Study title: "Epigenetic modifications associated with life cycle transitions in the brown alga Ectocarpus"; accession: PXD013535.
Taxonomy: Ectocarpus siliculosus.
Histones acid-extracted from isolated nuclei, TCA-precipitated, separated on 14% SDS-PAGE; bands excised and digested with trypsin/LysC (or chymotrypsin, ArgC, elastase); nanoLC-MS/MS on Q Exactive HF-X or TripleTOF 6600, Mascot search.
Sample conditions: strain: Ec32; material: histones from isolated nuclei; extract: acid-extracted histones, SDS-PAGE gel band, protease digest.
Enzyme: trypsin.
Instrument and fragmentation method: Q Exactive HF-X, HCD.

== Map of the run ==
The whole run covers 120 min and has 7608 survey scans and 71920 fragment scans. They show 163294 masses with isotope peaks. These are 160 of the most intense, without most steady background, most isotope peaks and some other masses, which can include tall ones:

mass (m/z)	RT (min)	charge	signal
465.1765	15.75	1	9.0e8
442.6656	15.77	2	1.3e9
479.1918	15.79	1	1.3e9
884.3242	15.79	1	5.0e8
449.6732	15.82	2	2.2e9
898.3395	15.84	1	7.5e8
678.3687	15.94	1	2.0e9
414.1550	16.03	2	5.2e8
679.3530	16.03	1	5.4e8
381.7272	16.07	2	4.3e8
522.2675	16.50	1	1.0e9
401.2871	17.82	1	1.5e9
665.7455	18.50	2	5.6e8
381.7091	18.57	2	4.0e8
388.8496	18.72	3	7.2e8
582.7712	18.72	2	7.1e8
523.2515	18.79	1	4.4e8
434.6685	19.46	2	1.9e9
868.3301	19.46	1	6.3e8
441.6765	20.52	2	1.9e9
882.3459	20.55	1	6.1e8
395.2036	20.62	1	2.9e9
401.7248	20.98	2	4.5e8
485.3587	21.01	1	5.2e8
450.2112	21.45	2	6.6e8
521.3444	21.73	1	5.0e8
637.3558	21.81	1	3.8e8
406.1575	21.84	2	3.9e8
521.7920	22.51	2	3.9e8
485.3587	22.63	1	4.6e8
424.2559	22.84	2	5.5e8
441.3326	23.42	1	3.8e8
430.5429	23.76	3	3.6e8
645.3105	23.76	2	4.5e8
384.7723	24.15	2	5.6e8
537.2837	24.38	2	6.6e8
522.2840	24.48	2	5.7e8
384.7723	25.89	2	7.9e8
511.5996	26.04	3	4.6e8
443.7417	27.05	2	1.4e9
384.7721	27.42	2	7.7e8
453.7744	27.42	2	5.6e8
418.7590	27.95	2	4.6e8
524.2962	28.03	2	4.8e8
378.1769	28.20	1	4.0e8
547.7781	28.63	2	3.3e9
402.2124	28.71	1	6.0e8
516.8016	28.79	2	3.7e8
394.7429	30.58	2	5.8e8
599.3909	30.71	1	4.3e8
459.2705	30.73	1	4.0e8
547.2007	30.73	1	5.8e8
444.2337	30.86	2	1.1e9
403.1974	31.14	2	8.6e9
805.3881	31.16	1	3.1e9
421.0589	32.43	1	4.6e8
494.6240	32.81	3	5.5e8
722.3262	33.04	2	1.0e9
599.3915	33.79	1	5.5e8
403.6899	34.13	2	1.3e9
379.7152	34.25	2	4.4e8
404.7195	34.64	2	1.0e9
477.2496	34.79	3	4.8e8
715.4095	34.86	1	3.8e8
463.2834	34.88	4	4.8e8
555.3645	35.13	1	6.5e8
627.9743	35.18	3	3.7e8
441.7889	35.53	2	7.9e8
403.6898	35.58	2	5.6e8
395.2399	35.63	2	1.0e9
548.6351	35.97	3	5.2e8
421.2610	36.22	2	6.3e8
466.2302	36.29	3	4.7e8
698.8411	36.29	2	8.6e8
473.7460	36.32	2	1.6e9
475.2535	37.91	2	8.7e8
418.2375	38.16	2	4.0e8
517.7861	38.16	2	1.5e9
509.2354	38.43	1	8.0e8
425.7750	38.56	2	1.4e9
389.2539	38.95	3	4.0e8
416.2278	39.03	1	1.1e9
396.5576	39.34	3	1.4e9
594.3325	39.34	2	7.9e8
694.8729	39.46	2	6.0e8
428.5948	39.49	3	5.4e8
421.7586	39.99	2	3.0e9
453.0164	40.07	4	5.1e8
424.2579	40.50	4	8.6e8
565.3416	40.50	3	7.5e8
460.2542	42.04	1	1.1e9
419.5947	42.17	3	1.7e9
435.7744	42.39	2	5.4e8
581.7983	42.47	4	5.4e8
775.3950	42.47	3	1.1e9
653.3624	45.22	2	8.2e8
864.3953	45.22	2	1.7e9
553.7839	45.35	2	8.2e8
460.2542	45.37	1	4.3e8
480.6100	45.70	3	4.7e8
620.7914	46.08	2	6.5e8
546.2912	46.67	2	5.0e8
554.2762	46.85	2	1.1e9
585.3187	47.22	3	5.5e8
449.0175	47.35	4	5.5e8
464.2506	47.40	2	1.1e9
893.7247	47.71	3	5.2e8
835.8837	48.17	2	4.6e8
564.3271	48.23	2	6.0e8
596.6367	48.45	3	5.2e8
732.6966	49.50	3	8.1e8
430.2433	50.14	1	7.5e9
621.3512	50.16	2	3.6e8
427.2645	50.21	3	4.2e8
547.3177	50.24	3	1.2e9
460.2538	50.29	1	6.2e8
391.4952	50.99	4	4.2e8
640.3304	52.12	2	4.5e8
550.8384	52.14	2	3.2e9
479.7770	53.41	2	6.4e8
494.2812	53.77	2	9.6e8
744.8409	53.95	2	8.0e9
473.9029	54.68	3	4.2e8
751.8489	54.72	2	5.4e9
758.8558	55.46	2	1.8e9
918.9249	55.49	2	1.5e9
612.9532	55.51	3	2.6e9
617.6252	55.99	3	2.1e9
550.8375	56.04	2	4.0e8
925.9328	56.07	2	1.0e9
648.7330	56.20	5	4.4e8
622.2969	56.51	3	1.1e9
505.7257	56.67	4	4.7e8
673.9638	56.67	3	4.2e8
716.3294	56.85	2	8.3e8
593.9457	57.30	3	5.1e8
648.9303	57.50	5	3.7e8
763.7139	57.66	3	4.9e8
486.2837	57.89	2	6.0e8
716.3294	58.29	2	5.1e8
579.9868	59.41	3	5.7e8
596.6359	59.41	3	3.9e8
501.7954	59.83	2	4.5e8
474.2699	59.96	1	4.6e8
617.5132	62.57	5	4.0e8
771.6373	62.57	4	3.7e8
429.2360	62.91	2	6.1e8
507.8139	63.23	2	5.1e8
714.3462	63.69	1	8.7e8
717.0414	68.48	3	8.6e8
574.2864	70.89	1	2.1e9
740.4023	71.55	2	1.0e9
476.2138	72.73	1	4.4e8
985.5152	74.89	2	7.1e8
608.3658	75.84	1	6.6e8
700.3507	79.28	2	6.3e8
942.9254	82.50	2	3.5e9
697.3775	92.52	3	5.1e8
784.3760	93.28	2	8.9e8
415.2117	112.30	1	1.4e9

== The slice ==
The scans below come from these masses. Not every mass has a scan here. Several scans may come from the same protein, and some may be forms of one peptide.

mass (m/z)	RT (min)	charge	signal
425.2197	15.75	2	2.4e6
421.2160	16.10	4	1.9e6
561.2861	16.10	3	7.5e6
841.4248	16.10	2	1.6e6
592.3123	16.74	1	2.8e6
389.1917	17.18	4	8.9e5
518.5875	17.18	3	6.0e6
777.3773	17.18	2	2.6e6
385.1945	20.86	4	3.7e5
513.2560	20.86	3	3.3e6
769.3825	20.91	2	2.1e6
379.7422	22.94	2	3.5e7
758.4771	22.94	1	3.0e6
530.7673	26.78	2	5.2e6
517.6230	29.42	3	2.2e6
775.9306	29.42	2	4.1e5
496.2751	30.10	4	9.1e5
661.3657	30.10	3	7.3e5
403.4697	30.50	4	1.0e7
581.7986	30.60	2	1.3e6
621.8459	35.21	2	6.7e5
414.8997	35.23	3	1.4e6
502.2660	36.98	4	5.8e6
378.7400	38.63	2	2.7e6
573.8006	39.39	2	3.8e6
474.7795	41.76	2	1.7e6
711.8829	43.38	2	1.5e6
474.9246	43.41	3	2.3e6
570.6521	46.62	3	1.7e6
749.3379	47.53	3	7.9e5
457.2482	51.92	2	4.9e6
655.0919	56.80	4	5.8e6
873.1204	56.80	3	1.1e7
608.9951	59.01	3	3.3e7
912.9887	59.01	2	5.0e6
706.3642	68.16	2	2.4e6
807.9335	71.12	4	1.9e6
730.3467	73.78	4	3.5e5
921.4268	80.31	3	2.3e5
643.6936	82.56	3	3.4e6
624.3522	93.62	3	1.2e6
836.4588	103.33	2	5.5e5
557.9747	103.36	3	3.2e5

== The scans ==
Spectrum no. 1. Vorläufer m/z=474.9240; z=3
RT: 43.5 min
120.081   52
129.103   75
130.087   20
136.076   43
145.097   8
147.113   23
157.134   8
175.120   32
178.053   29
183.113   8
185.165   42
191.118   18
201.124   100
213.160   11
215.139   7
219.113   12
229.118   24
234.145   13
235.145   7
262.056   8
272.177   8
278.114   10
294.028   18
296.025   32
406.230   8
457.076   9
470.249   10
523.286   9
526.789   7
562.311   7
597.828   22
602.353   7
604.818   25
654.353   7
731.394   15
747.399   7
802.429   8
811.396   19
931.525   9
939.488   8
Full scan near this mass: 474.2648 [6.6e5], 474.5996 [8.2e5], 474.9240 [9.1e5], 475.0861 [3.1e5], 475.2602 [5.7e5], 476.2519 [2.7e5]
Fragment ions: y1 +K at 147.113, y4 +SAT at 406.230, y7 +NYQ at 811.396, y8 +K at 939.488, y8++ at 470.249, y9++ +L at 526.789, y10++ +A at 562.311, y11++ +A at 597.828, b2 +DL at 229.118, y1-H2O at 129.103, y1-NH3 at 130.087, a2 at 201.124, Y immonium at 136.076
First choice: DLAALKNYQSATK [confident, 99%]

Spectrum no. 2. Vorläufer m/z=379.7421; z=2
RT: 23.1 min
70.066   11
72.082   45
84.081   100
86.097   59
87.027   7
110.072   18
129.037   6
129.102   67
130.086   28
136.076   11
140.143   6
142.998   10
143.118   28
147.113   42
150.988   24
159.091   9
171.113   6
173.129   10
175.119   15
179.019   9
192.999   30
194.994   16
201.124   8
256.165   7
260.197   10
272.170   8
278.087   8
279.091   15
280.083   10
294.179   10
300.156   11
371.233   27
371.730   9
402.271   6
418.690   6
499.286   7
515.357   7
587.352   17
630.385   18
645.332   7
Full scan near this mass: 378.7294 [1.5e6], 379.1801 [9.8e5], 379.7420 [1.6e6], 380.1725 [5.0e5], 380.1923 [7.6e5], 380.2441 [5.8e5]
Fragment ions: y1 +K at 147.113, y2 +L at 260.197, y4 +AA at 402.271, y5 +L at 515.357, y6 +D at 630.385, b5 at 499.286, y1-H2O at 129.102, y1-NH3 at 130.086, precursor-NH3++ at 371.233, internal LAA at 256.165, internal DLA at 300.156, K-NH3 immonium at 84.081, L/I immonium at 86.097
First choice: KDLAALK [confident, 99%]

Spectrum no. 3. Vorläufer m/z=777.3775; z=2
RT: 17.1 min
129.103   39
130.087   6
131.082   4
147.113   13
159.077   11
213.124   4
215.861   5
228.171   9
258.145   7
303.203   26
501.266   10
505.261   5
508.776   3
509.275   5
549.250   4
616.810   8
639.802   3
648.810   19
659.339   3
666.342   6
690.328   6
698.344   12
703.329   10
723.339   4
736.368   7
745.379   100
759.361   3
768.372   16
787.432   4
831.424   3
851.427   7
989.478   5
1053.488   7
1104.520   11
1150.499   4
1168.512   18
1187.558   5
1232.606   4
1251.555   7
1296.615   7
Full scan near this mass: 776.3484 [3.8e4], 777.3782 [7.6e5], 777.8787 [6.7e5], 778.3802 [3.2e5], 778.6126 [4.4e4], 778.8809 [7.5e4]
Fragment ions: y1 +K at 147.113, y3 +GV at 303.203, y5 +SD at 505.261, y7 +M[Oxidation]A at 723.339, y8 +K at 851.427, y10 +SD at 1053.488, y11 +D at 1168.512, y12 +K at 1296.615, y12++ at 648.810, y13++ +V at 698.344, b2 +SA at 159.077, b3 +V at 258.145, b5 +KD at 501.266, b7 +SD at 703.329, b8 +K at 831.424, b12 at 1251.555, y1-H2O at 129.103, y1-NH3 at 130.087, y2-H2O at 228.171, y7-CH4SO at 659.339, y8-CH4SO at 787.432, y11-CH4SO at 1104.520, y11-H2O at 1150.499, y12-CH4SO at 1232.606, y12-CH4SO++ at 616.810, y12-H2O++ at 639.802, y13-CH4SO++ at 666.342, b12-CH4SO at 1187.558, a2 at 131.082, precursor-CH4SO++ at 745.379, precursor-H2O++ at 768.372
First choice: SAVKDSDKM[Oxidation]ASDGVK [confident, 99%]

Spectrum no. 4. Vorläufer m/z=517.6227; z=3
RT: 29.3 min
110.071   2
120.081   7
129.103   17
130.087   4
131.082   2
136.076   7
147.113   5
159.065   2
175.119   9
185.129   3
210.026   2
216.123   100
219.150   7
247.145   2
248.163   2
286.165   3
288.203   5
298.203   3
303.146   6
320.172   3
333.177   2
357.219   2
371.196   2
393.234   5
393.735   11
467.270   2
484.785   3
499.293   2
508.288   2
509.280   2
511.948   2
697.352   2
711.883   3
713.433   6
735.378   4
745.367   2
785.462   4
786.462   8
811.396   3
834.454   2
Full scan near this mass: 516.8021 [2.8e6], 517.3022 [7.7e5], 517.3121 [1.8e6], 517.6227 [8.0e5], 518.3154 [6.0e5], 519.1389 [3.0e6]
Relative to scan 1, this peptide measures about 128.10 Da heavier. Recurring here: that scan's y1 and y7. Moved by the same mass: that scan's b2 to 357.219 (b3 here).
Fragment ions: y1 +K at 147.113, y2 +T at 248.163, y6 at 697.352, y7 +N at 811.396, y13++ at 711.883, b3 +KDL at 357.219, b5 +AA at 499.293, y1-H2O at 129.103, y1-NH3 at 130.087, precursor-NH3+++ at 511.948, Y immonium at 136.076
First choice: KDLAALKNYQSATK [fairly confident, 90%]

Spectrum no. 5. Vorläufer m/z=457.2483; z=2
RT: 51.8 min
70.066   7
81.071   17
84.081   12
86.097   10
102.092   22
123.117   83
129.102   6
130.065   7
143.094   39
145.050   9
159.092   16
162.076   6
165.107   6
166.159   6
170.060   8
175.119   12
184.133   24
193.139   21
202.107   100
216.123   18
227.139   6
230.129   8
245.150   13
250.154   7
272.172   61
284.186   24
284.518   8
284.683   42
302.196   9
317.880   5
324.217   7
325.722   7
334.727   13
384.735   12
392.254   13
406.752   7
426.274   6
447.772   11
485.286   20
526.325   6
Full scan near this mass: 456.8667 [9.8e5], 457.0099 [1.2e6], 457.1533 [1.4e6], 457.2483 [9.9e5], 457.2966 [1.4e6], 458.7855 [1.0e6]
Fragment ions: y1 +R at 175.119, y2 +P at 272.172, a2 at 230.129, P immonium at 70.066, L/I immonium at 86.097, W immonium at 159.092
First choice: WAGVLDPR [fairly confident, 90%]

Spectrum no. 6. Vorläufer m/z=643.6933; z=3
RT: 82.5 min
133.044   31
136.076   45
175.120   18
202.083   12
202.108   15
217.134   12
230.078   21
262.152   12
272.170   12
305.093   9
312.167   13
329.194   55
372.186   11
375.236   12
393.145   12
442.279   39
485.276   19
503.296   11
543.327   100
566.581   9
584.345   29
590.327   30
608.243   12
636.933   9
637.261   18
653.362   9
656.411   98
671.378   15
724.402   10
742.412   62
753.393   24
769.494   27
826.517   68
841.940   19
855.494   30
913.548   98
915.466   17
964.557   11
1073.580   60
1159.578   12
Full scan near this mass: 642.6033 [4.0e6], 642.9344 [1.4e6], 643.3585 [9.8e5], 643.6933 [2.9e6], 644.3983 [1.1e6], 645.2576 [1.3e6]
Fragment ions: y1 +R at 175.120, y2 +P at 272.170, y3 +G at 329.194, y4 +I at 442.279, y5 +T at 543.327, y6 +L at 656.411, y7 +L at 769.494, y8 +G at 826.517, y9 +S at 913.548, y10 +C[Carbamidomethyl] at 1073.580, b4 at 372.186, b5 +L at 485.276, b6 +V at 584.345, b7 +S at 671.378, b8 +A at 742.412, b9 +L at 855.494, b12 +C[Carbamidomethyl]SG at 1159.578, y3-NH3 at 312.167, b7-H2O at 653.362, b8-H2O at 724.402, internal C[Carbamidomethyl]SG at 305.093, C(cam) immonium at 133.044
First choice: AGKDLVSALC[Carbamidomethyl]SGLLTIGPR picked at isotope +1 [confident, 99%]

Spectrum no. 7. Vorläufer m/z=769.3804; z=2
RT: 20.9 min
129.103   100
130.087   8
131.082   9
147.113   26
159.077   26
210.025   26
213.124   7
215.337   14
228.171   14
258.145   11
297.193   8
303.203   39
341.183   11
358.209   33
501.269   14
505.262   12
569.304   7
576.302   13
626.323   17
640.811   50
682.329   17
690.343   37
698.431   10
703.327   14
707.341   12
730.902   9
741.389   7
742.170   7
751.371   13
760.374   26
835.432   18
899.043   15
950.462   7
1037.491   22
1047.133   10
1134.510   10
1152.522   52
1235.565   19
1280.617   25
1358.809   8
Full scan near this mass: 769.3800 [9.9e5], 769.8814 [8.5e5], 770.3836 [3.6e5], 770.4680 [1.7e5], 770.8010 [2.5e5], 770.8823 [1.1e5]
Relative to scan 3, this peptide measures about 15.99 Da lighter. Recurring here: that scan's b2, b3, b5, b7, y1, y3 and y5. Moved by the same mass: that scan's b12 to 1235.565, y7 to 707.341, y8 to 835.432, y10 to 1037.491, y11 to 1152.522.
Fragment ions: y1 +K at 147.113, y3 +GV at 303.203, y5 +SD at 505.262, y6 +A at 576.302, y7 +M at 707.341, y8 +K at 835.432, y9 +D at 950.462, y10 +S at 1037.491, y11 +D at 1152.522, y12 +K at 1280.617, y12++ at 640.811, y13++ +V at 690.343, b2 +SA at 159.077, b3 +V at 258.145, b5 +KD at 501.269, b7 +SD at 703.327, b12 at 1235.565, y1-H2O at 129.103, y1-NH3 at 130.087, y2-H2O at 228.171, y11-H2O at 1134.510, a2 at 131.082, precursor-H2O++ at 760.374
First choice: SAVKDSDKMASDGVK [confident, 99%]

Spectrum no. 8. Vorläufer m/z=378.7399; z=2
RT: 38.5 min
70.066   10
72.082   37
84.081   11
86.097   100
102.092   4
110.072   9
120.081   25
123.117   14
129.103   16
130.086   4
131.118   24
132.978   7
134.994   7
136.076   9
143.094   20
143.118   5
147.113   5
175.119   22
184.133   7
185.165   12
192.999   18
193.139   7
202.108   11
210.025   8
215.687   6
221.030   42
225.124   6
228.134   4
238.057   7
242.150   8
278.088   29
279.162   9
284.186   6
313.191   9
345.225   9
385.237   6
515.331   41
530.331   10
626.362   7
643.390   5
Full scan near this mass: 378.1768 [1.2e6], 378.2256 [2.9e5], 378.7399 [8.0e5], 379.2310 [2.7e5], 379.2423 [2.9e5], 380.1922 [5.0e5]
Fragment ions: y1 +R at 175.119, y3 +GL at 345.225, y5 +GL at 515.331, y6 +Q at 643.390, b2 +LQ at 242.150, y6-NH3 at 626.362, b2-NH3 at 225.124, internal GLG at 228.134, L/I immonium at 86.097
First choice: LQGLGLR [doubtful, 30%]; LQAVGLR [doubtful, 25%]; IQVAGLR [doubtful, 10%]

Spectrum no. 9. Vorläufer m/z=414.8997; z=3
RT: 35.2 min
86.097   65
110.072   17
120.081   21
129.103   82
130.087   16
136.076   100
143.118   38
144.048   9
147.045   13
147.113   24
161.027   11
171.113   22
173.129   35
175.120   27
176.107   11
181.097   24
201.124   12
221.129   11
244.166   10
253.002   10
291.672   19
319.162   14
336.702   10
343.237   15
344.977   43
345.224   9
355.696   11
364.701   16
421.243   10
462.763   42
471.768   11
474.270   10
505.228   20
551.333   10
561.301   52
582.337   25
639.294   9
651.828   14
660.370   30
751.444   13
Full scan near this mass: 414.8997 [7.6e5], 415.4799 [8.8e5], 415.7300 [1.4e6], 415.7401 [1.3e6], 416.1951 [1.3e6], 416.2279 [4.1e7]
Fragment ions: y1 +K at 147.113, y3 +PV at 343.237, y5 +HA at 551.333, y7 +TV at 751.444, y1-H2O at 129.103, y1-NH3 at 130.087, L/I immonium at 86.097, H immonium at 110.072, Y immonium at 136.076
First choice: YQSITVHAPVK [fairly confident, 90%]

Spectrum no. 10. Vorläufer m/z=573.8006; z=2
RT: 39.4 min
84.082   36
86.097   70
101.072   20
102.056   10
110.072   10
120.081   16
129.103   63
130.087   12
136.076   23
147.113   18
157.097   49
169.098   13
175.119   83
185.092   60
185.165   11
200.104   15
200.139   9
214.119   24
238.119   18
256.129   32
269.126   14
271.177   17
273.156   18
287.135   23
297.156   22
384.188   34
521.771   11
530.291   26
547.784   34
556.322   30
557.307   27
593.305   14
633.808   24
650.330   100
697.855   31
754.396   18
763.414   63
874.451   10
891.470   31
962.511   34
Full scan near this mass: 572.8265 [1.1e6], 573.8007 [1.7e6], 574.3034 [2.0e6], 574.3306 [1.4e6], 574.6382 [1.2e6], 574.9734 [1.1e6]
Fragment ions: y1 +R at 175.119, y5 at 593.305, y5++ at 297.156, y6 +G at 650.330, y7 +L at 763.414, y8 +Q at 891.470, y9 +A at 962.511, b2 +SP at 185.092, b3 +A at 256.129, b4 +Q at 384.188, y8-NH3 at 874.451, y10-NH3++ at 521.771, b3-H2O at 238.119, a2 at 157.097, internal PA at 169.098, internal AQ at 200.104, L/I immonium at 86.097, Q immonium at 101.072
First choice: SPAQLGSTMVR [confident, 99%]

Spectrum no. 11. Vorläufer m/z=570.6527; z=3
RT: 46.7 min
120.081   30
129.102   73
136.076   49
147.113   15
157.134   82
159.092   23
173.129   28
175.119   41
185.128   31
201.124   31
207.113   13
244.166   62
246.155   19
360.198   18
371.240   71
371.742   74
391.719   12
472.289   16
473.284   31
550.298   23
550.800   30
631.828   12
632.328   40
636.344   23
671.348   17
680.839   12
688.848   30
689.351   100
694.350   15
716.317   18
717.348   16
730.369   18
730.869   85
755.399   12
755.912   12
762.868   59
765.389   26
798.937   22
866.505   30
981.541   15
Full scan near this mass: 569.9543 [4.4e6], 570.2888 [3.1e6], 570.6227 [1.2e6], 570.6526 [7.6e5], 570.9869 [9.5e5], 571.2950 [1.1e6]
Fragment ions: y1 +K at 147.113, y2 +P at 244.166, y8 at 866.505, y9 +D at 981.541, y15++ at 798.937, b2 +IS at 201.124, y1-H2O at 129.102, a2 at 173.129
First choice: ISDTLAKDPQANVLPK [fairly confident, 90%]

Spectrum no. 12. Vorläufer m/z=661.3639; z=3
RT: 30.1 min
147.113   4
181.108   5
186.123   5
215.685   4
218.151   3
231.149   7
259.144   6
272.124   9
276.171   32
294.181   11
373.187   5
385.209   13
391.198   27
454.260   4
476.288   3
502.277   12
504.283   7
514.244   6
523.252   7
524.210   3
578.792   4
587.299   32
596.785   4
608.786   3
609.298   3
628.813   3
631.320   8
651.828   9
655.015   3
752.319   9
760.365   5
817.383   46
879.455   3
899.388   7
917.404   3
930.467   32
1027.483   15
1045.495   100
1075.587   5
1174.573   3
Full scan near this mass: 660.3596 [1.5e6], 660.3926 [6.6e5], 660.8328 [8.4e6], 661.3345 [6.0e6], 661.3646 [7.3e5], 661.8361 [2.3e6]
Fragment ions: y1 +K at 147.113, y2 +A at 218.151, y8 at 879.455, y10 +PV at 1075.587, b2 +KG at 186.123, b9++ at 454.260
First choice: KGGQTHLGKPVFNTVAEAK [fairly confident, 90%]

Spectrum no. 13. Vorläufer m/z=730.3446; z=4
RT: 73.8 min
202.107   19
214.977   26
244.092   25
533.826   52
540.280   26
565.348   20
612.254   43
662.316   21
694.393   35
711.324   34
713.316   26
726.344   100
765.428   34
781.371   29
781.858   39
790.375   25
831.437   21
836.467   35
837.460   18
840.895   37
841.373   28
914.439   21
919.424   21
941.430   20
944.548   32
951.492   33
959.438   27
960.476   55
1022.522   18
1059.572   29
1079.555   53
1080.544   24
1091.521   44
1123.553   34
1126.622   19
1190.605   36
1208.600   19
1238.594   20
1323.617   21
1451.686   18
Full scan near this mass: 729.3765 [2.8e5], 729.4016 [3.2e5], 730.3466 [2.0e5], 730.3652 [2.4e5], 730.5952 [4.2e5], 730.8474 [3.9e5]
Fragment ions: y4 at 565.348, y5 +E at 694.393, y6 +A at 765.428, y7 +A at 836.467, y8 +D at 951.492, y9 +A at 1022.522, y10 +G at 1079.555, y10++ at 540.280, y11 +E at 1208.600, y12 +D at 1323.617, y12++ at 662.316, y14 +GA at 1451.686, y14++ at 726.344, y15++ +Q at 790.375, y16++ +T at 840.895, y17++ +F at 914.439, b9 at 831.437, b10 +E at 960.476, b11 +M at 1091.521, b12 +F at 1238.594, y15-H2O++ at 781.371, y15-NH3++ at 781.858, internal GAD at 244.092
First choice: FGGALDKAAEMFTQGADEGADAAEYVKR [confident, 99%]

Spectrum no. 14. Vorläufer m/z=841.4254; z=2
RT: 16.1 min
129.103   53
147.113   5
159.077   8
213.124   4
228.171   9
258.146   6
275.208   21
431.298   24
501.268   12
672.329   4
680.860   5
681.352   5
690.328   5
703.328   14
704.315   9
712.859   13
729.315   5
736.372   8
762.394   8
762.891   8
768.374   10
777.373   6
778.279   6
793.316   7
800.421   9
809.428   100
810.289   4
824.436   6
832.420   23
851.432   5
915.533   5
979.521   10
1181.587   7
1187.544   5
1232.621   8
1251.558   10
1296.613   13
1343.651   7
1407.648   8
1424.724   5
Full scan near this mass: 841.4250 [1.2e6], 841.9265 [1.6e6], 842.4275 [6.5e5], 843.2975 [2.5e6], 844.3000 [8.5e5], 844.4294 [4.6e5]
Relative to scan 3, this peptide measures about 128.10 Da heavier. Shared peaks include scan 3's b2, b3, b5, b7, b12 and y1. Shifted by that mass: scan 3's y3 to 431.298 (y4 here), y7 to 851.432 (y8 here), y8 to 979.521 (y9 here), y10 to 1181.587 (y11 here), y11 to 1296.613 (y12 here).
Fragment ions: y1 +K at 147.113, y2 +K at 275.208, y4 +GV at 431.298, y8 at 851.432, y9 +K at 979.521, y11 +SD at 1181.587, y12 +D at 1296.613, y13++ +K at 712.859, y14++ +V at 762.394, b2 +SA at 159.077, b3 +V at 258.146, b5 +KD at 501.268, b7 +SD at 703.328, b12 at 1251.558, b14 +GV at 1407.648, b15++ +K at 768.374, y1-H2O at 129.103, y9-CH4SO at 915.533, y12-CH4SO at 1232.621, y13-CH4SO++ at 680.860, b14-CH4SO at 1343.651, precursor-CH4SO++ at 809.428, precursor-H2O++ at 832.420, internal VK at 228.171, y14++ M+1 at 762.891
First choice: SAVKDSDKM[Oxidation]ASDGVKK [confident, 99%]

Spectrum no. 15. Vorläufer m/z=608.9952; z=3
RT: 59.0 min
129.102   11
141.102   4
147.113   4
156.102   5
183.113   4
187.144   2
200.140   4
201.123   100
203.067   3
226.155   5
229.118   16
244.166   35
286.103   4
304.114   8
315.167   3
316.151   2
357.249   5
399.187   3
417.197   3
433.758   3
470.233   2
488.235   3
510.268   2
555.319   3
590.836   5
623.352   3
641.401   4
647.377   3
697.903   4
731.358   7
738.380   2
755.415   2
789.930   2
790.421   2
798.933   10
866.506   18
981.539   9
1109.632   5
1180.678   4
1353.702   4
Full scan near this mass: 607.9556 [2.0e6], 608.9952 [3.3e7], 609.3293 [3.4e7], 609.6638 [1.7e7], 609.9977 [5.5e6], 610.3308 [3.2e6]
Against scan 11, the neutral mass is about 115.03 Da heavier. Recurring here: scan 11's y1, y2, y8, y9 and y15++. Moved by the same mass: that scan's b2 to 316.151 (b3 here).
Fragment ions: y1 +K at 147.113, y2 +P at 244.166, y3 +L at 357.249, y6 +ANV at 641.401, y8 +PQ at 866.506, y8++ at 433.758, y9 +D at 981.539, y10 +K at 1109.632, y10++ at 555.319, y11 +A at 1180.678, y11++ at 590.836, y12++ +L at 647.377, y13++ +T at 697.903, y14++ +D at 755.415, y15++ +S at 798.933, b2 +DI at 229.118, b3 +S at 316.151, y1-H2O at 129.102, y2-H2O at 226.155, y15-H2O++ at 789.930, y15-NH3++ at 790.421, a2 at 201.123, internal AK at 200.140, internal SD at 203.067, internal SDT-H2O at 286.103, internal SDT at 304.114, internal AKD at 315.167, internal ISDT at 417.197, internal PQANV at 510.268, internal PQANVL at 623.352
First choice: DISDTLAKDPQANVLPK [confident, 99%]

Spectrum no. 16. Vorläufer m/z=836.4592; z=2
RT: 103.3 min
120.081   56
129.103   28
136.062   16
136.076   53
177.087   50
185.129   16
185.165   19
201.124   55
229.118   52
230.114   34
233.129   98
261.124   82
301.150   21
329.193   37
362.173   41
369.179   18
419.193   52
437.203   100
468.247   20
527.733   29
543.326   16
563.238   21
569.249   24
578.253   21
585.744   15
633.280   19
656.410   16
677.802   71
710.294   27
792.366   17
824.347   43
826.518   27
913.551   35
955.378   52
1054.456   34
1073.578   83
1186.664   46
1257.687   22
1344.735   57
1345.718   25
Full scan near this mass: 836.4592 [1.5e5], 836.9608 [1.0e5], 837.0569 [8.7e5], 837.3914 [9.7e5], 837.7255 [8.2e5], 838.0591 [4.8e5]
Fragment ions: y3 +GPR at 329.193, y5 +TI at 543.326, y6 +L at 656.410, y8 +GL at 826.518, y9 +S at 913.551, y10 +C[Carbamidomethyl] at 1073.578, y11 +L at 1186.664, y12 +A at 1257.687, y13 +S at 1344.735, b2 +DL at 229.118, b5-H2O at 468.247, a2 at 201.124
First choice: DLVSALC[Carbamidomethyl]SGLLTIGPR [confident, 99%]

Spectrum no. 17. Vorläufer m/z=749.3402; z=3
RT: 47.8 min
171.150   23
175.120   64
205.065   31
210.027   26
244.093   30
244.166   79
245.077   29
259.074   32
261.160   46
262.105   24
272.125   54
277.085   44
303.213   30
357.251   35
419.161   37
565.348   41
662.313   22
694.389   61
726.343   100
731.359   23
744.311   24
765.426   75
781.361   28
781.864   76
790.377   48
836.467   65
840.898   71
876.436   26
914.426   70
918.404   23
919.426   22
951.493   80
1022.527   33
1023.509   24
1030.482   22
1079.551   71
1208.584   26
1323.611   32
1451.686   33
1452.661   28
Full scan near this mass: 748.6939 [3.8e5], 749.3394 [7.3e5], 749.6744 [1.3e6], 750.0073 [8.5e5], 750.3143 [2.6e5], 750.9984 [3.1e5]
Relative to scan 13, the neutral mass is about 672.35 Da lighter. Recurring here: that scan's y11, y12, y12++, y14, y14++, y15++, y16++ and y17++. Moved by the same mass: that scan's b11 to 419.161 (b4 here).
Fragment ions: y1 +R at 175.120, y2 +K at 303.213, y4 +YV at 565.348, y5 +E at 694.389, y6 +A at 765.426, y7 +A at 836.467, y8 +D at 951.493, y9 +A at 1022.527, y10 +G at 1079.551, y11 +E at 1208.584, y12 +D at 1323.611, y12++ at 662.313, y14 +GA at 1451.686, y14++ at 726.343, y15++ +Q at 790.377, y16++ +T at 840.898, y17++ +F at 914.426, b3 +AAE at 272.125, b4 +M[Oxidation] at 419.161, y15-H2O++ at 781.361, y15-NH3++ at 781.864, internal GAD at 244.093, internal DE at 245.077, internal EM[Oxidation]-H2O at 259.074, internal EM[Oxidation] at 277.085
First choice: AAEM[Oxidation]FTQGADEGADAAEYVKR [confident, 99%]

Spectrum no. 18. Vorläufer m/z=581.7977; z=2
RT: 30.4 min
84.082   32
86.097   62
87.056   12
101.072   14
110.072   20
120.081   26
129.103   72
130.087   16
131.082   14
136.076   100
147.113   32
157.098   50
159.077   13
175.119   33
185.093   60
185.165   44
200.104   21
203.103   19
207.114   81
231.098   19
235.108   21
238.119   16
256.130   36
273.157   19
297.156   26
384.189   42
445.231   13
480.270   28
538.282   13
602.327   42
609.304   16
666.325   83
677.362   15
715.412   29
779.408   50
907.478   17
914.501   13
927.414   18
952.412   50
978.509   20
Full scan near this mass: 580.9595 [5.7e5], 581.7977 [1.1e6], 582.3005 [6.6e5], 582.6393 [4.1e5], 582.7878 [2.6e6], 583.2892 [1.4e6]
Compared with scan 10, the neutral mass is about 15.99 Da heavier. Recurring here: that scan's b2, b3, b4 and y1. Shifted by that mass: that scan's y5 to 609.304, y6 to 666.325, y7 to 779.408, y9 to 978.509.
Fragment ions: y1 +R at 175.119, y5 at 609.304, y6 +G at 666.325, y7 +L at 779.408, y9 +AQ at 978.509, y10++ +P at 538.282, b2 +SP at 185.093, b3 +A at 256.130, b4 +Q at 384.189, y6-CH4SO at 602.327, y7-CH4SO at 715.412, y8-H2O++ at 445.231, b3-H2O at 238.119, a2 at 157.098, internal PAQ at 297.156, L/I immonium at 86.097, Q immonium at 101.072
First choice: SPAQLGSTM[Oxidation]VR [confident, 99%]

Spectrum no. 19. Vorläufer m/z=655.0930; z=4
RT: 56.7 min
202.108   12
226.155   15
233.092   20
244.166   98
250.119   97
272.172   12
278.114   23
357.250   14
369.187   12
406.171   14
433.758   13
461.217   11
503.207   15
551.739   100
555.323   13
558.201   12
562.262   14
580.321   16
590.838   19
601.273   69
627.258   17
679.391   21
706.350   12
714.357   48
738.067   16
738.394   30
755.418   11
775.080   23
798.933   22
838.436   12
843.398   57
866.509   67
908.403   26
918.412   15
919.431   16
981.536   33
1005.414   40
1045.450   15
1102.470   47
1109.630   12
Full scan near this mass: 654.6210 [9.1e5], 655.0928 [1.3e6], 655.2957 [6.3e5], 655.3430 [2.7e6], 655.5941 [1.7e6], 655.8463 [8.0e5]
Against scan 15, the neutral mass is about 792.38 Da heavier. Shared peaks include that scan's y8, y8++, y9, y10, y10++, y11++, y14++ and y15++.
Fragment ions: y2 +PK at 244.166, y3 +L at 357.250, y8 at 866.509, y8++ at 433.758, y9 +D at 981.536, y10 +K at 1109.630, y10++ at 555.323, y11++ +A at 590.838, y14++ +DTL at 755.418, y15++ +S at 798.933, y21+++ at 738.067, b2 +NY at 278.114, b3 +Q at 406.171, b8 at 908.403, y2-H2O at 226.155, a2 at 250.119
First choice: NYQSATKDISDTLAKDPQANVLPK [fairly confident, 90%]

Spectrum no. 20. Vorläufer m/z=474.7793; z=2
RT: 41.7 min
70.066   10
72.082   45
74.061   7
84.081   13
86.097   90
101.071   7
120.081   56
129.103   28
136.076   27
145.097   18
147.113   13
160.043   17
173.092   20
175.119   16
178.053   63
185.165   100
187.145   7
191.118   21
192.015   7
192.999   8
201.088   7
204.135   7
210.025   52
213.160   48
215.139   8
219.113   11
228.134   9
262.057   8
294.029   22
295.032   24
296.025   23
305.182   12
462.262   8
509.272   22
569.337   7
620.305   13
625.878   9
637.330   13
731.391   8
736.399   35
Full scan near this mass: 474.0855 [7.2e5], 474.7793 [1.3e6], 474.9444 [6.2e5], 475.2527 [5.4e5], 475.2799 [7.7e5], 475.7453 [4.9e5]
Fragment ions: y1 +K at 147.113, y2 +G at 204.135, y3 +T at 305.182, y5 +GF at 509.272, y6 +Q at 637.330, y7 +V at 736.399, b2 +VI at 213.160, y1-H2O at 129.103, y6-NH3 at 620.305, a2 at 185.165, internal VQ at 228.134, V immonium at 72.082, T immonium at 74.061, K-NH3 immonium at 84.081, L/I immonium at 86.097, Q immonium at 101.071, F immonium at 120.081
First choice: VIVQGFTGK [confident, 99%]

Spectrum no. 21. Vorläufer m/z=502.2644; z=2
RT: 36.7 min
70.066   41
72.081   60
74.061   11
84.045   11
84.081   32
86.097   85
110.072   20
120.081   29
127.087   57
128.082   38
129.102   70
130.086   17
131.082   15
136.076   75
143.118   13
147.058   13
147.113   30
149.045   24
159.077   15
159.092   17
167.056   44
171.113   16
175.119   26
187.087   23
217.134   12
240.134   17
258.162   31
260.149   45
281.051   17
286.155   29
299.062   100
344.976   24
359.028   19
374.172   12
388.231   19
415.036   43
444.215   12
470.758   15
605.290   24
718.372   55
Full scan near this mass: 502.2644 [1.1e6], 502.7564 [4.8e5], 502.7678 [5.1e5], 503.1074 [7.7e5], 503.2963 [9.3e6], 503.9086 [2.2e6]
Fragment ions: y1 +K at 147.113, y5 at 605.290, y6 +I at 718.372, b2 +VW at 286.155, y1-H2O at 129.102, y1-NH3 at 130.086, y7-NH3++ at 444.215, a2 at 258.162, V immonium at 72.081, T immonium at 74.061, Q-NH3 immonium at 84.045, K-NH3 immonium at 84.081, L/I immonium at 86.097, W immonium at 159.092
First choice: VWIDQNTK [fairly confident, 90%]

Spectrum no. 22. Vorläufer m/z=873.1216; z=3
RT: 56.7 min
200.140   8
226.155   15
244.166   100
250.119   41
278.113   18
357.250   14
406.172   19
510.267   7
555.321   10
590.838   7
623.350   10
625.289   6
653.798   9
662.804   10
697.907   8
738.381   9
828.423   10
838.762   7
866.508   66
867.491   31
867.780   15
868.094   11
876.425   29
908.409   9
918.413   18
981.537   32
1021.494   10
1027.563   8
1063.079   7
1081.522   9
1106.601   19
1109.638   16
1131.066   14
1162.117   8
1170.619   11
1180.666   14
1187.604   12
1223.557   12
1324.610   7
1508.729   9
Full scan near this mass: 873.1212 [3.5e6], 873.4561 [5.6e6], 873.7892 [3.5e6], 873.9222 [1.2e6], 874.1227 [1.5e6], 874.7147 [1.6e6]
Same neutral mass as scan 19, at another charge and at about the same time. Shared peaks include scan 19's b8, y2, y3, y8, y9, y10, y10++ and y11++.
Fragment ions: y2 +PK at 244.166, y3 +L at 357.250, y8 at 866.508, y9 +D at 981.537, y10 +K at 1109.638, y10++ at 555.321, y11 +A at 1180.666, y11++ at 590.838, y13++ +TL at 697.907, y19++ at 1027.563, y20++ +A at 1063.079, y21++ +S at 1106.601, y22++ +Q at 1170.619, b2 +NY at 278.113, b3 +Q at 406.172, b8 at 908.409, b9 +I at 1021.494, b11 +SD at 1223.557, b12 +T at 1324.610, b12++ at 662.804, b14 +LA at 1508.729, b16++ +KD at 876.425, b20++ at 1081.522, b21++ +V at 1131.066, b22++ +L at 1187.604, y2-H2O at 226.155, y22-NH3++ at 1162.117, b12-H2O++ at 653.798, a2 at 250.119, internal AK at 200.140, internal PQANV at 510.267, internal PQANVL at 623.350
First choice: NYQSATKDISDTLAKDPQANVLPK [confident, 99%]

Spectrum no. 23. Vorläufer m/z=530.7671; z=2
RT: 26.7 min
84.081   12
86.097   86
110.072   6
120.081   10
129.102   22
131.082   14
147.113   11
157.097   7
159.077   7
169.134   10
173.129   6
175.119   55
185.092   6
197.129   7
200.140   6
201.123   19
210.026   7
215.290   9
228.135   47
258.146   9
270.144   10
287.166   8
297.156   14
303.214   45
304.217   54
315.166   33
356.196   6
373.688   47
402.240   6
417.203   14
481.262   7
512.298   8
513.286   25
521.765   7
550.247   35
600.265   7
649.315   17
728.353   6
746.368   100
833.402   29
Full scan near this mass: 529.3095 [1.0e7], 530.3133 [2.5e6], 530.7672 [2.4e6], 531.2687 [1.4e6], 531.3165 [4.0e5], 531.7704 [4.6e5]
Fragment ions: y1 +K at 147.113, y5 at 550.247, y6 +V at 649.315, y7 +P at 746.368, y7++ at 373.688, y8 +S at 833.402, y8++ at 417.203, b3 +GGL at 228.135, b4 +S at 315.166, y1-H2O at 129.102, y7-H2O at 728.353, b4-H2O at 297.156, a3 at 200.140, precursor-H2O++ at 521.765, internal SP-CO at 157.097, internal PV-CO at 169.134, internal LS-CO at 173.129, internal SP at 185.092, internal PV at 197.129, internal LS at 201.123, internal GLS at 258.146, internal PVSNSD at 600.265, K-NH3 immonium at 84.081, L/I immonium at 86.097
First choice: GGLSPVSNSDK [confident, 99%]

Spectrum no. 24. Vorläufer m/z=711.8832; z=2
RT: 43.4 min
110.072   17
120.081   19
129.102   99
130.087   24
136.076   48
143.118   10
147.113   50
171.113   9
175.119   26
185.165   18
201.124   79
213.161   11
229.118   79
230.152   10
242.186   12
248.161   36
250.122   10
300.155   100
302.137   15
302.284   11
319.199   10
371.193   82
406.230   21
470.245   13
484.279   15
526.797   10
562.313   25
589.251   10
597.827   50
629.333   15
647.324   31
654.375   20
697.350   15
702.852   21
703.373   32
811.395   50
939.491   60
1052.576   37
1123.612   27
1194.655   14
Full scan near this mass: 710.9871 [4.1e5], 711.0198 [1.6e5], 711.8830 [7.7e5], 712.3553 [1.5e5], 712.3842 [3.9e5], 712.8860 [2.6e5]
Same neutral mass as scan 1, in a different charge state and at about the same time. The peaks in common include that scan's y1, y4, y7, y8, y8++, y9++, y10++ and y11++.
Fragment ions: y1 +K at 147.113, y2 +T at 248.161, y3 +A at 319.199, y4 +S at 406.230, y6 +YQ at 697.350, y7 +N at 811.395, y8 +K at 939.491, y8++ at 470.245, y9 +L at 1052.576, y9++ at 526.797, y10 +A at 1123.612, y10++ at 562.313, y11 +A at 1194.655, y11++ at 597.827, y12++ +L at 654.375, b2 +DL at 229.118, b3 +A at 300.155, b4 +A at 371.193, b5 +L at 484.279, y1-H2O at 129.102, y1-NH3 at 130.087, y2-H2O at 230.152, a2 at 201.124, precursor-NH3++ at 703.373, internal LK at 242.186, Y immonium at 136.076
First choice: DLAALKNYQSATK [confident, 99%]

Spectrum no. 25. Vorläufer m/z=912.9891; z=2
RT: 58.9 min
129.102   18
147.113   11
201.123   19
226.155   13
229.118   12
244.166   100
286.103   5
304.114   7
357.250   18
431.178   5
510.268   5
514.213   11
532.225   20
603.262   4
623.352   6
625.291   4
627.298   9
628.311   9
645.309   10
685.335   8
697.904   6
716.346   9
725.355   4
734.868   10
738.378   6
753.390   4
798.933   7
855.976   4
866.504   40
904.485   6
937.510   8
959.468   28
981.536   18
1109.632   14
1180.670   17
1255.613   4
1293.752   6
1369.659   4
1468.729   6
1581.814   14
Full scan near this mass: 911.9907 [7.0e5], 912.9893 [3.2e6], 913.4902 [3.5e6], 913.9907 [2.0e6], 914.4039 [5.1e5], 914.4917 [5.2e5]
Same neutral mass as scan 15, in a different charge state and at about the same time. Shared peaks include that scan's y2, y3, y8, y9, y10, y11, y13++ and y15++.
Fragment ions: y1 +K at 147.113, y2 +P at 244.166, y3 +L at 357.250, y8 at 866.504, y9 +D at 981.536, y10 +K at 1109.632, y11 +A at 1180.670, y12 +L at 1293.752, y13++ +T at 697.904, y15++ +SD at 798.933, b2 +DI at 229.118, b4 +SD at 431.178, b5 +T at 532.225, b6 +L at 645.309, b7 +A at 716.346, b9 +KD at 959.468, b12 +PQA at 1255.613, b12++ at 628.311, b13 +N at 1369.659, b13++ at 685.335, b14 +V at 1468.729, b14++ at 734.868, b15 +L at 1581.814, y1-H2O at 129.102, y2-H2O at 226.155, b5-H2O at 514.213, b6-H2O at 627.298, a2 at 201.123, internal SDT-H2O at 286.103, internal SDT at 304.114, internal PQANV at 510.268, internal PQANVL at 623.352
First choice: DISDTLAKDPQANVLPK [confident, 99%]

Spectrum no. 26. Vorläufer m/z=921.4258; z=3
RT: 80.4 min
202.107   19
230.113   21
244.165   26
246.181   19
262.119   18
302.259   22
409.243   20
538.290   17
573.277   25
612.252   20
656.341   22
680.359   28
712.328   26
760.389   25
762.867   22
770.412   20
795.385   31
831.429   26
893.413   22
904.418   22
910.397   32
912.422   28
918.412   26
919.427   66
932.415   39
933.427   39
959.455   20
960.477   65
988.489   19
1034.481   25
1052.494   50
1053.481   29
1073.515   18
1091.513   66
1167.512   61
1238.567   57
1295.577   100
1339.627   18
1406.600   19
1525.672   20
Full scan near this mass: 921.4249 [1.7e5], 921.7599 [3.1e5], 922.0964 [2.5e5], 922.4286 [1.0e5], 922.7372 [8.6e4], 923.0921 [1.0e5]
Relative to scan 13, the neutral mass is about 156.09 Da lighter. Recurring here: scan 13's b9, b10, b11 and b12. Moved by the same mass: that scan's y4 to 409.243 (y3 here), y5 to 538.290 (y4 here), y7 to 680.359 (y6 here), y8 to 795.385 (y7 here), y11 to 1052.494 (y10 here).
Fragment ions: y2 +VK at 246.181, y3 +Y at 409.243, y4 +E at 538.290, y6 +AA at 680.359, y7 +D at 795.385, y10 +EGA at 1052.494, y11 +D at 1167.512, y13 +GA at 1295.577, y14++ +Q at 712.328, b3 +FGG at 262.119, b8 at 760.389, b9 +A at 831.429, b10 +E at 960.477, b11 +M at 1091.513, b12 +F at 1238.567, b13 +T at 1339.627, b15++ +QG at 762.867, y10-H2O at 1034.481, y14-NH3 at 1406.600, b11-H2O at 1073.515, internal TQ at 230.113
First choice: FGGALDKAAEMFTQGADEGADAAEYVK [confident, 99%]

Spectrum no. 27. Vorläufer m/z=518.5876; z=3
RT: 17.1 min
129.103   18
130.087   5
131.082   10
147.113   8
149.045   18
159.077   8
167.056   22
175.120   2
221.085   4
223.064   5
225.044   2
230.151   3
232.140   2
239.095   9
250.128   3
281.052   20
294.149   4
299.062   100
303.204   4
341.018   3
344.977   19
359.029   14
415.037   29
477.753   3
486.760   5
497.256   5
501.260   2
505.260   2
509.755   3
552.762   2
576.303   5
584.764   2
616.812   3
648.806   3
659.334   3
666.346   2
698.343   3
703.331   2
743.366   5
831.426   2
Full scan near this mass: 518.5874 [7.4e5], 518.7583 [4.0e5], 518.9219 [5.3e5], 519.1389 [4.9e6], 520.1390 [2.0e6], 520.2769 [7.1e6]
Same neutral mass as scan 3, at another charge and at about the same time. Recurring here: scan 3's b5, b7, b8, y1, y3, y5, y12++ and y13++.
Fragment ions: y1 +K at 147.113, y3 +GV at 303.204, y5 +SD at 505.260, y6 +A at 576.303, y11++ at 584.764, y12++ +K at 648.806, y13++ +V at 698.343, b2 +SA at 159.077, b5 +VKD at 501.260, b7 +SD at 703.331, b8 +K at 831.426, y1-H2O at 129.103, y1-NH3 at 130.087, y7-CH4SO at 659.334, y11-CH4SO++ at 552.762, y12-CH4SO++ at 616.812, y13-CH4SO++ at 666.346, a2 at 131.082, a3 at 230.151, precursor-CH4SO+++ at 497.256
First choice: SAVKDSDKM[Oxidation]ASDGVK [confident, 99%]

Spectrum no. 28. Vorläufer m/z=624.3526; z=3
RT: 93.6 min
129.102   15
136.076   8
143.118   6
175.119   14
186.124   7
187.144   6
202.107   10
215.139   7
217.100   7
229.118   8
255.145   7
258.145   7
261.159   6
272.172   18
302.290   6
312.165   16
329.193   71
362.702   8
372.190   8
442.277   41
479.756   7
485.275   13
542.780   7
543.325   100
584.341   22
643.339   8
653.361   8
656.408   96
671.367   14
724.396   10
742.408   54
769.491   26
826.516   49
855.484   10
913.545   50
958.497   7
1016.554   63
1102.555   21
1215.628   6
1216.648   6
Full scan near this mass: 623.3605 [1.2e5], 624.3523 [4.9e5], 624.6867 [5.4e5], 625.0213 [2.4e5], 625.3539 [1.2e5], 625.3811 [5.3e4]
Relative to scan 16, the neutral mass is about 199.13 Da heavier. Shared peaks include scan 16's y3, y5, y6, y8 and y9.
Fragment ions: y1 +R at 175.119, y2 +P at 272.172, y3 +G at 329.193, y4 +I at 442.277, y5 +T at 543.325, y6 +L at 656.408, y7 +L at 769.491, y8 +G at 826.516, y9 +S at 913.545, y10 +C at 1016.554, b4 at 372.190, b5 +L at 485.275, b6 +V at 584.341, b7 +S at 671.367, b8 +A at 742.408, b9 +L at 855.484, b10 +C at 958.497, b10++ at 479.756, b12 +SG at 1102.555, b13 +L at 1215.628, y2-NH3 at 255.145, y3-NH3 at 312.165, b7-H2O at 653.361, b8-H2O at 724.396, b8-H2O++ at 362.702, b12-H2O++ at 542.780, internal GK at 186.124, internal LT-CO at 187.144, internal LT at 215.139, internal LC at 217.100, internal DL at 229.118, internal VSA at 258.145
First choice: AGKDLVSALCSGLLTIGPR [confident, 99%]

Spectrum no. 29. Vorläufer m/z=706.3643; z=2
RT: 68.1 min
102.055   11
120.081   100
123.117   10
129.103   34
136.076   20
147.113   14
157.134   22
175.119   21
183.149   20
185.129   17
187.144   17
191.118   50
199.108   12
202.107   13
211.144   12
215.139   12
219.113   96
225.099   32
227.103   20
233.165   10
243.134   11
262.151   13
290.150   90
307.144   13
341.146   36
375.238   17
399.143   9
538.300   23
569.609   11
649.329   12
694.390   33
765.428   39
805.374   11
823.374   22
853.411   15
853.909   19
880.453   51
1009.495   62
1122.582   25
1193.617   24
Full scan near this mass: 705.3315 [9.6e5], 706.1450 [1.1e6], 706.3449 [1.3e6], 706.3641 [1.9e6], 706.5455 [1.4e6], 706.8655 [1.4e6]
Fragment ions: y1 +R at 175.119, y2 +S at 262.151, y3 +I at 375.238, y4 +Y at 538.300, y6 +GV at 694.390, y7 +A at 765.428, y8 +D at 880.453, y9 +E at 1009.495, y10 +L at 1122.582, y11 +A at 1193.617, b2 +FA at 219.113, b3 +A at 290.150, a2 at 191.118, internal AL-CO at 157.134, internal AL at 185.129, internal LE-CO at 215.139, internal LE at 243.134, E immonium at 102.055, F immonium at 120.081, Y immonium at 136.076
First choice: FAALEDAGVYISR [confident, 99%]

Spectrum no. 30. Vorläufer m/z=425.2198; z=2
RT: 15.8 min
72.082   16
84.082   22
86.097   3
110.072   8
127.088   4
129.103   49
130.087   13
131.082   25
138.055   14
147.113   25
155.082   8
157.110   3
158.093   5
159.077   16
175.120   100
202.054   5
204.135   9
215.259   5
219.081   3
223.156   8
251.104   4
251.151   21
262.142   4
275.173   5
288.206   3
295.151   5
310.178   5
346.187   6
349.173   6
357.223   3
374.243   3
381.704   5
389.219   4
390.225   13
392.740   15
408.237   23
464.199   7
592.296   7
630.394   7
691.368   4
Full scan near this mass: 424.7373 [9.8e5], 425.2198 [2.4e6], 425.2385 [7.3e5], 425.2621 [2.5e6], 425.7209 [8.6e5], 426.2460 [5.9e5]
Relative to scan 7, the neutral mass is about 688.32 Da lighter. The peaks in common include that scan's b2 and y1. Shifted by that mass, divided by the ion's charge: that scan's y9 to 262.142 (y2 here), y10 to 349.173 (y3 here), y11 to 464.199 (y4 here), y12 to 592.296 (y5 here), y13++ to 346.187 (y6++ here).
Fragment ions: y1 +K at 147.113, y2 +D at 262.142, y3 +S at 349.173, y4 +D at 464.199, y5 +K at 592.296, y6 +V at 691.368, y6++ at 346.187, y7++ +A at 381.704, b2 +SA at 159.077, y1-H2O at 129.103, y1-NH3 at 130.087, a2 at 131.082, V immonium at 72.082, K-NH3 immonium at 84.082
First choice: SAVKDSDK [confident, 99%]

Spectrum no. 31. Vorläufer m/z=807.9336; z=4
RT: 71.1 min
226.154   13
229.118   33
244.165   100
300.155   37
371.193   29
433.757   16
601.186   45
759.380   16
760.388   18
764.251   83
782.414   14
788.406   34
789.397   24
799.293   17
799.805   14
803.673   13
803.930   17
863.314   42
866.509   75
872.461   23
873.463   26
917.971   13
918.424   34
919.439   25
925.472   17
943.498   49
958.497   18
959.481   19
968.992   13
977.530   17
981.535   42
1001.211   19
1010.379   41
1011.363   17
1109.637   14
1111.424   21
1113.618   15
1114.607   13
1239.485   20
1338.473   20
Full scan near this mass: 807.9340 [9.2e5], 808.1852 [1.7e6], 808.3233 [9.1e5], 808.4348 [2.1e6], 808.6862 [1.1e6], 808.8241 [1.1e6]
Against scan 22, the neutral mass is about 611.36 Da heavier. Shared peaks include that scan's y2, y8, y9 and y10.
Fragment ions: y2 +PK at 244.165, y8 at 866.509, y8++ at 433.757, y9 +D at 981.535, y10 +K at 1109.637, b2 +DL at 229.118, b3 +A at 300.155, b4 +A at 371.193, b14++ at 760.388, b17++ +ISD at 917.971, b22+++ at 788.406, y2-H2O at 226.154, b18-H2O++ at 959.481, precursor-NH3++++ at 803.673, precursor-NH3++++ M+1 at 803.930
First choice: DLAALKNYQSATKDISDTLAKDPQANVLPK [fairly confident, 90%]

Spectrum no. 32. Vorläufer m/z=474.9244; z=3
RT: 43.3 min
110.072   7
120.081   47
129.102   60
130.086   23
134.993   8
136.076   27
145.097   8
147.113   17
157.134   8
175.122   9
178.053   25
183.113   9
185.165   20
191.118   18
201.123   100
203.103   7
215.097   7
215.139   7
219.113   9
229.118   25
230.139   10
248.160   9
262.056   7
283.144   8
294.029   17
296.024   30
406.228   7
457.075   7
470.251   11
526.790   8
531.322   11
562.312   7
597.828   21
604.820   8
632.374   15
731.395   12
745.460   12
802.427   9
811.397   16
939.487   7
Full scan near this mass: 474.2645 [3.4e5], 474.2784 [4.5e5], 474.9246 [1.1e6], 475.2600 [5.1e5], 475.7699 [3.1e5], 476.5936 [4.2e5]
The same neutral mass as scan 24, at another charge and at about the same time. Recurring here: scan 24's y2, y4, y7, y8, y8++, y9++, y10++ and y11++.
Fragment ions: y1 +K at 147.113, y2 +T at 248.160, y4 +SA at 406.228, y7 +NYQ at 811.397, y8 +K at 939.487, y8++ at 470.251, y9++ +L at 526.790, y10++ +A at 562.312, y11++ +A at 597.828, b2 +DL at 229.118, y1-H2O at 129.102, y1-NH3 at 130.086, a2 at 201.123, Y immonium at 136.076
First choice: DLAALKNYQSATK [confident, 99%]

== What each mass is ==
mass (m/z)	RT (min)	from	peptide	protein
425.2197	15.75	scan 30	SAVKDSDK	Uncharacterized protein (D8LGT3)
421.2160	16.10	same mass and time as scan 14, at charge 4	SAVKDSDKM[Oxidation]ASDGVKK	Uncharacterized protein (D8LGT3)
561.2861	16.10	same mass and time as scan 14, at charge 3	SAVKDSDKM[Oxidation]ASDGVKK	Uncharacterized protein (D8LGT3)
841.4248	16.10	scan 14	SAVKDSDKM[Oxidation]ASDGVKK	Uncharacterized protein (D8LGT3)
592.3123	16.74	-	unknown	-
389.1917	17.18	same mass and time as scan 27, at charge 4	SAVKDSDKM[Oxidation]ASDGVK	Uncharacterized protein (D8LGT3)
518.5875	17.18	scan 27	SAVKDSDKM[Oxidation]ASDGVK	Uncharacterized protein (D8LGT3)
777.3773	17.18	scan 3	SAVKDSDKM[Oxidation]ASDGVK	Uncharacterized protein (D8LGT3)
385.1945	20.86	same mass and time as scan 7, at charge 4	SAVKDSDKMASDGVK	Uncharacterized protein (D8LGT3)
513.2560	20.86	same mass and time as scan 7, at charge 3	SAVKDSDKMASDGVK	Uncharacterized protein (D8LGT3)
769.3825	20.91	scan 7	SAVKDSDKMASDGVK	Uncharacterized protein (D8LGT3)
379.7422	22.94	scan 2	KDLAALK	Uncharacterized protein (D8LGT3)
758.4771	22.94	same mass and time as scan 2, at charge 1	KDLAALK	Uncharacterized protein (D8LGT3)
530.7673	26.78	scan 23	GGLSPVSNSDK	Uncharacterized protein (D8LGT3)
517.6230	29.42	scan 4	KDLAALKNYQSATK	Uncharacterized protein (D8LGT3)
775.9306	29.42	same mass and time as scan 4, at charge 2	KDLAALKNYQSATK	Uncharacterized protein (D8LGT3)
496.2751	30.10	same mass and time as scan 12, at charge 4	KGGQTHLGKPVFNTVAEAK	SUCA
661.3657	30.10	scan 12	KGGQTHLGKPVFNTVAEAK	SUCA
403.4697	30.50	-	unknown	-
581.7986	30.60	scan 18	SPAQLGSTM[Oxidation]VR	SUCA
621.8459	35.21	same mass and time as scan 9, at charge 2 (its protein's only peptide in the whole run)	YQSITVHAPVK	UPF0250 protein NE1487 (D7FUE3) (rests on one peptide)
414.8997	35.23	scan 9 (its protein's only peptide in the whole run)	YQSITVHAPVK	UPF0250 protein NE1487 (D7FUE3) (rests on one peptide)
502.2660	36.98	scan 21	VWIDQNTK	SUCA
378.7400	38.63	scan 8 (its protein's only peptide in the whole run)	LQGLGLR (only a guess)	3'-5' exonuclease domain-containing protein (D7G6R6), if the peptide is right (rests on one peptide)
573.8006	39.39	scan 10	SPAQLGSTMVR	SUCA
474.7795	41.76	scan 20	VIVQGFTGK	SUCA
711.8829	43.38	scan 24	DLAALKNYQSATK	Uncharacterized protein (D8LGT3)
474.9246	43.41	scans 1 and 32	DLAALKNYQSATK	Uncharacterized protein (D8LGT3)
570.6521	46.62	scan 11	ISDTLAKDPQANVLPK	Uncharacterized protein (D8LGT3)
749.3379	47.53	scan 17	AAEM[Oxidation]FTQGADEGADAAEYVKR	ATP-citrate synthase (D7FN48)
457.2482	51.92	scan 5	WAGVLDPR	Uncharacterized protein (D8LGT3)
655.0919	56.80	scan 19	NYQSATKDISDTLAKDPQANVLPK	Uncharacterized protein (D8LGT3)
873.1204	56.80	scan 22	NYQSATKDISDTLAKDPQANVLPK	Uncharacterized protein (D8LGT3)
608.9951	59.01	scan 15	DISDTLAKDPQANVLPK	Uncharacterized protein (D8LGT3)
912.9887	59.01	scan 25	DISDTLAKDPQANVLPK	Uncharacterized protein (D8LGT3)
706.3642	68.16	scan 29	FAALEDAGVYISR	SUCA
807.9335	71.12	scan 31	DLAALKNYQSATKDISDTLAKDPQANVLPK	Uncharacterized protein (D8LGT3)
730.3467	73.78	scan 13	FGGALDKAAEMFTQGADEGADAAEYVKR	ATP-citrate synthase (D7FN48)
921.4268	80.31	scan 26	FGGALDKAAEMFTQGADEGADAAEYVK	ATP-citrate synthase (D7FN48)
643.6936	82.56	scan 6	AGKDLVSALC[Carbamidomethyl]SGLLTIGPR picked at isotope +1	ATP-citrate synthase (D7FN48)
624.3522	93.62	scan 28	AGKDLVSALCSGLLTIGPR	ATP-citrate synthase (D7FN48)
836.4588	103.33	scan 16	DLVSALC[Carbamidomethyl]SGLLTIGPR	ATP-citrate synthase (D7FN48)
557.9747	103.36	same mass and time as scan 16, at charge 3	DLVSALC[Carbamidomethyl]SGLLTIGPR	ATP-citrate synthase (D7FN48)

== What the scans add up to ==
- Scans 1, 2, 3, 4, 5, 7, 11, 14, 15, 19, 22, 23, 24, 25, 27, 30, 31 and 32: 12 peptides of Uncharacterized protein (Esi_0176_0063, D8LGT3). These scans cover residues 76-140 of its 221 residues.
- Scans 6, 13, 16, 17, 26 and 28: 5 peptides of ATP-citrate synthase (Esi_0175_0014, D7FN48). These scans cover residues 917-963 of its 1098 residues.
- Scans 10, 12, 18, 20, 21 and 29: 5 peptides of Succinate--CoA ligase [ADP-forming] subunit alpha, mitochondrial (SUCA, D7FJ40). These scans cover residues 27-43, 67-85 and 290-313 of its 322 residues.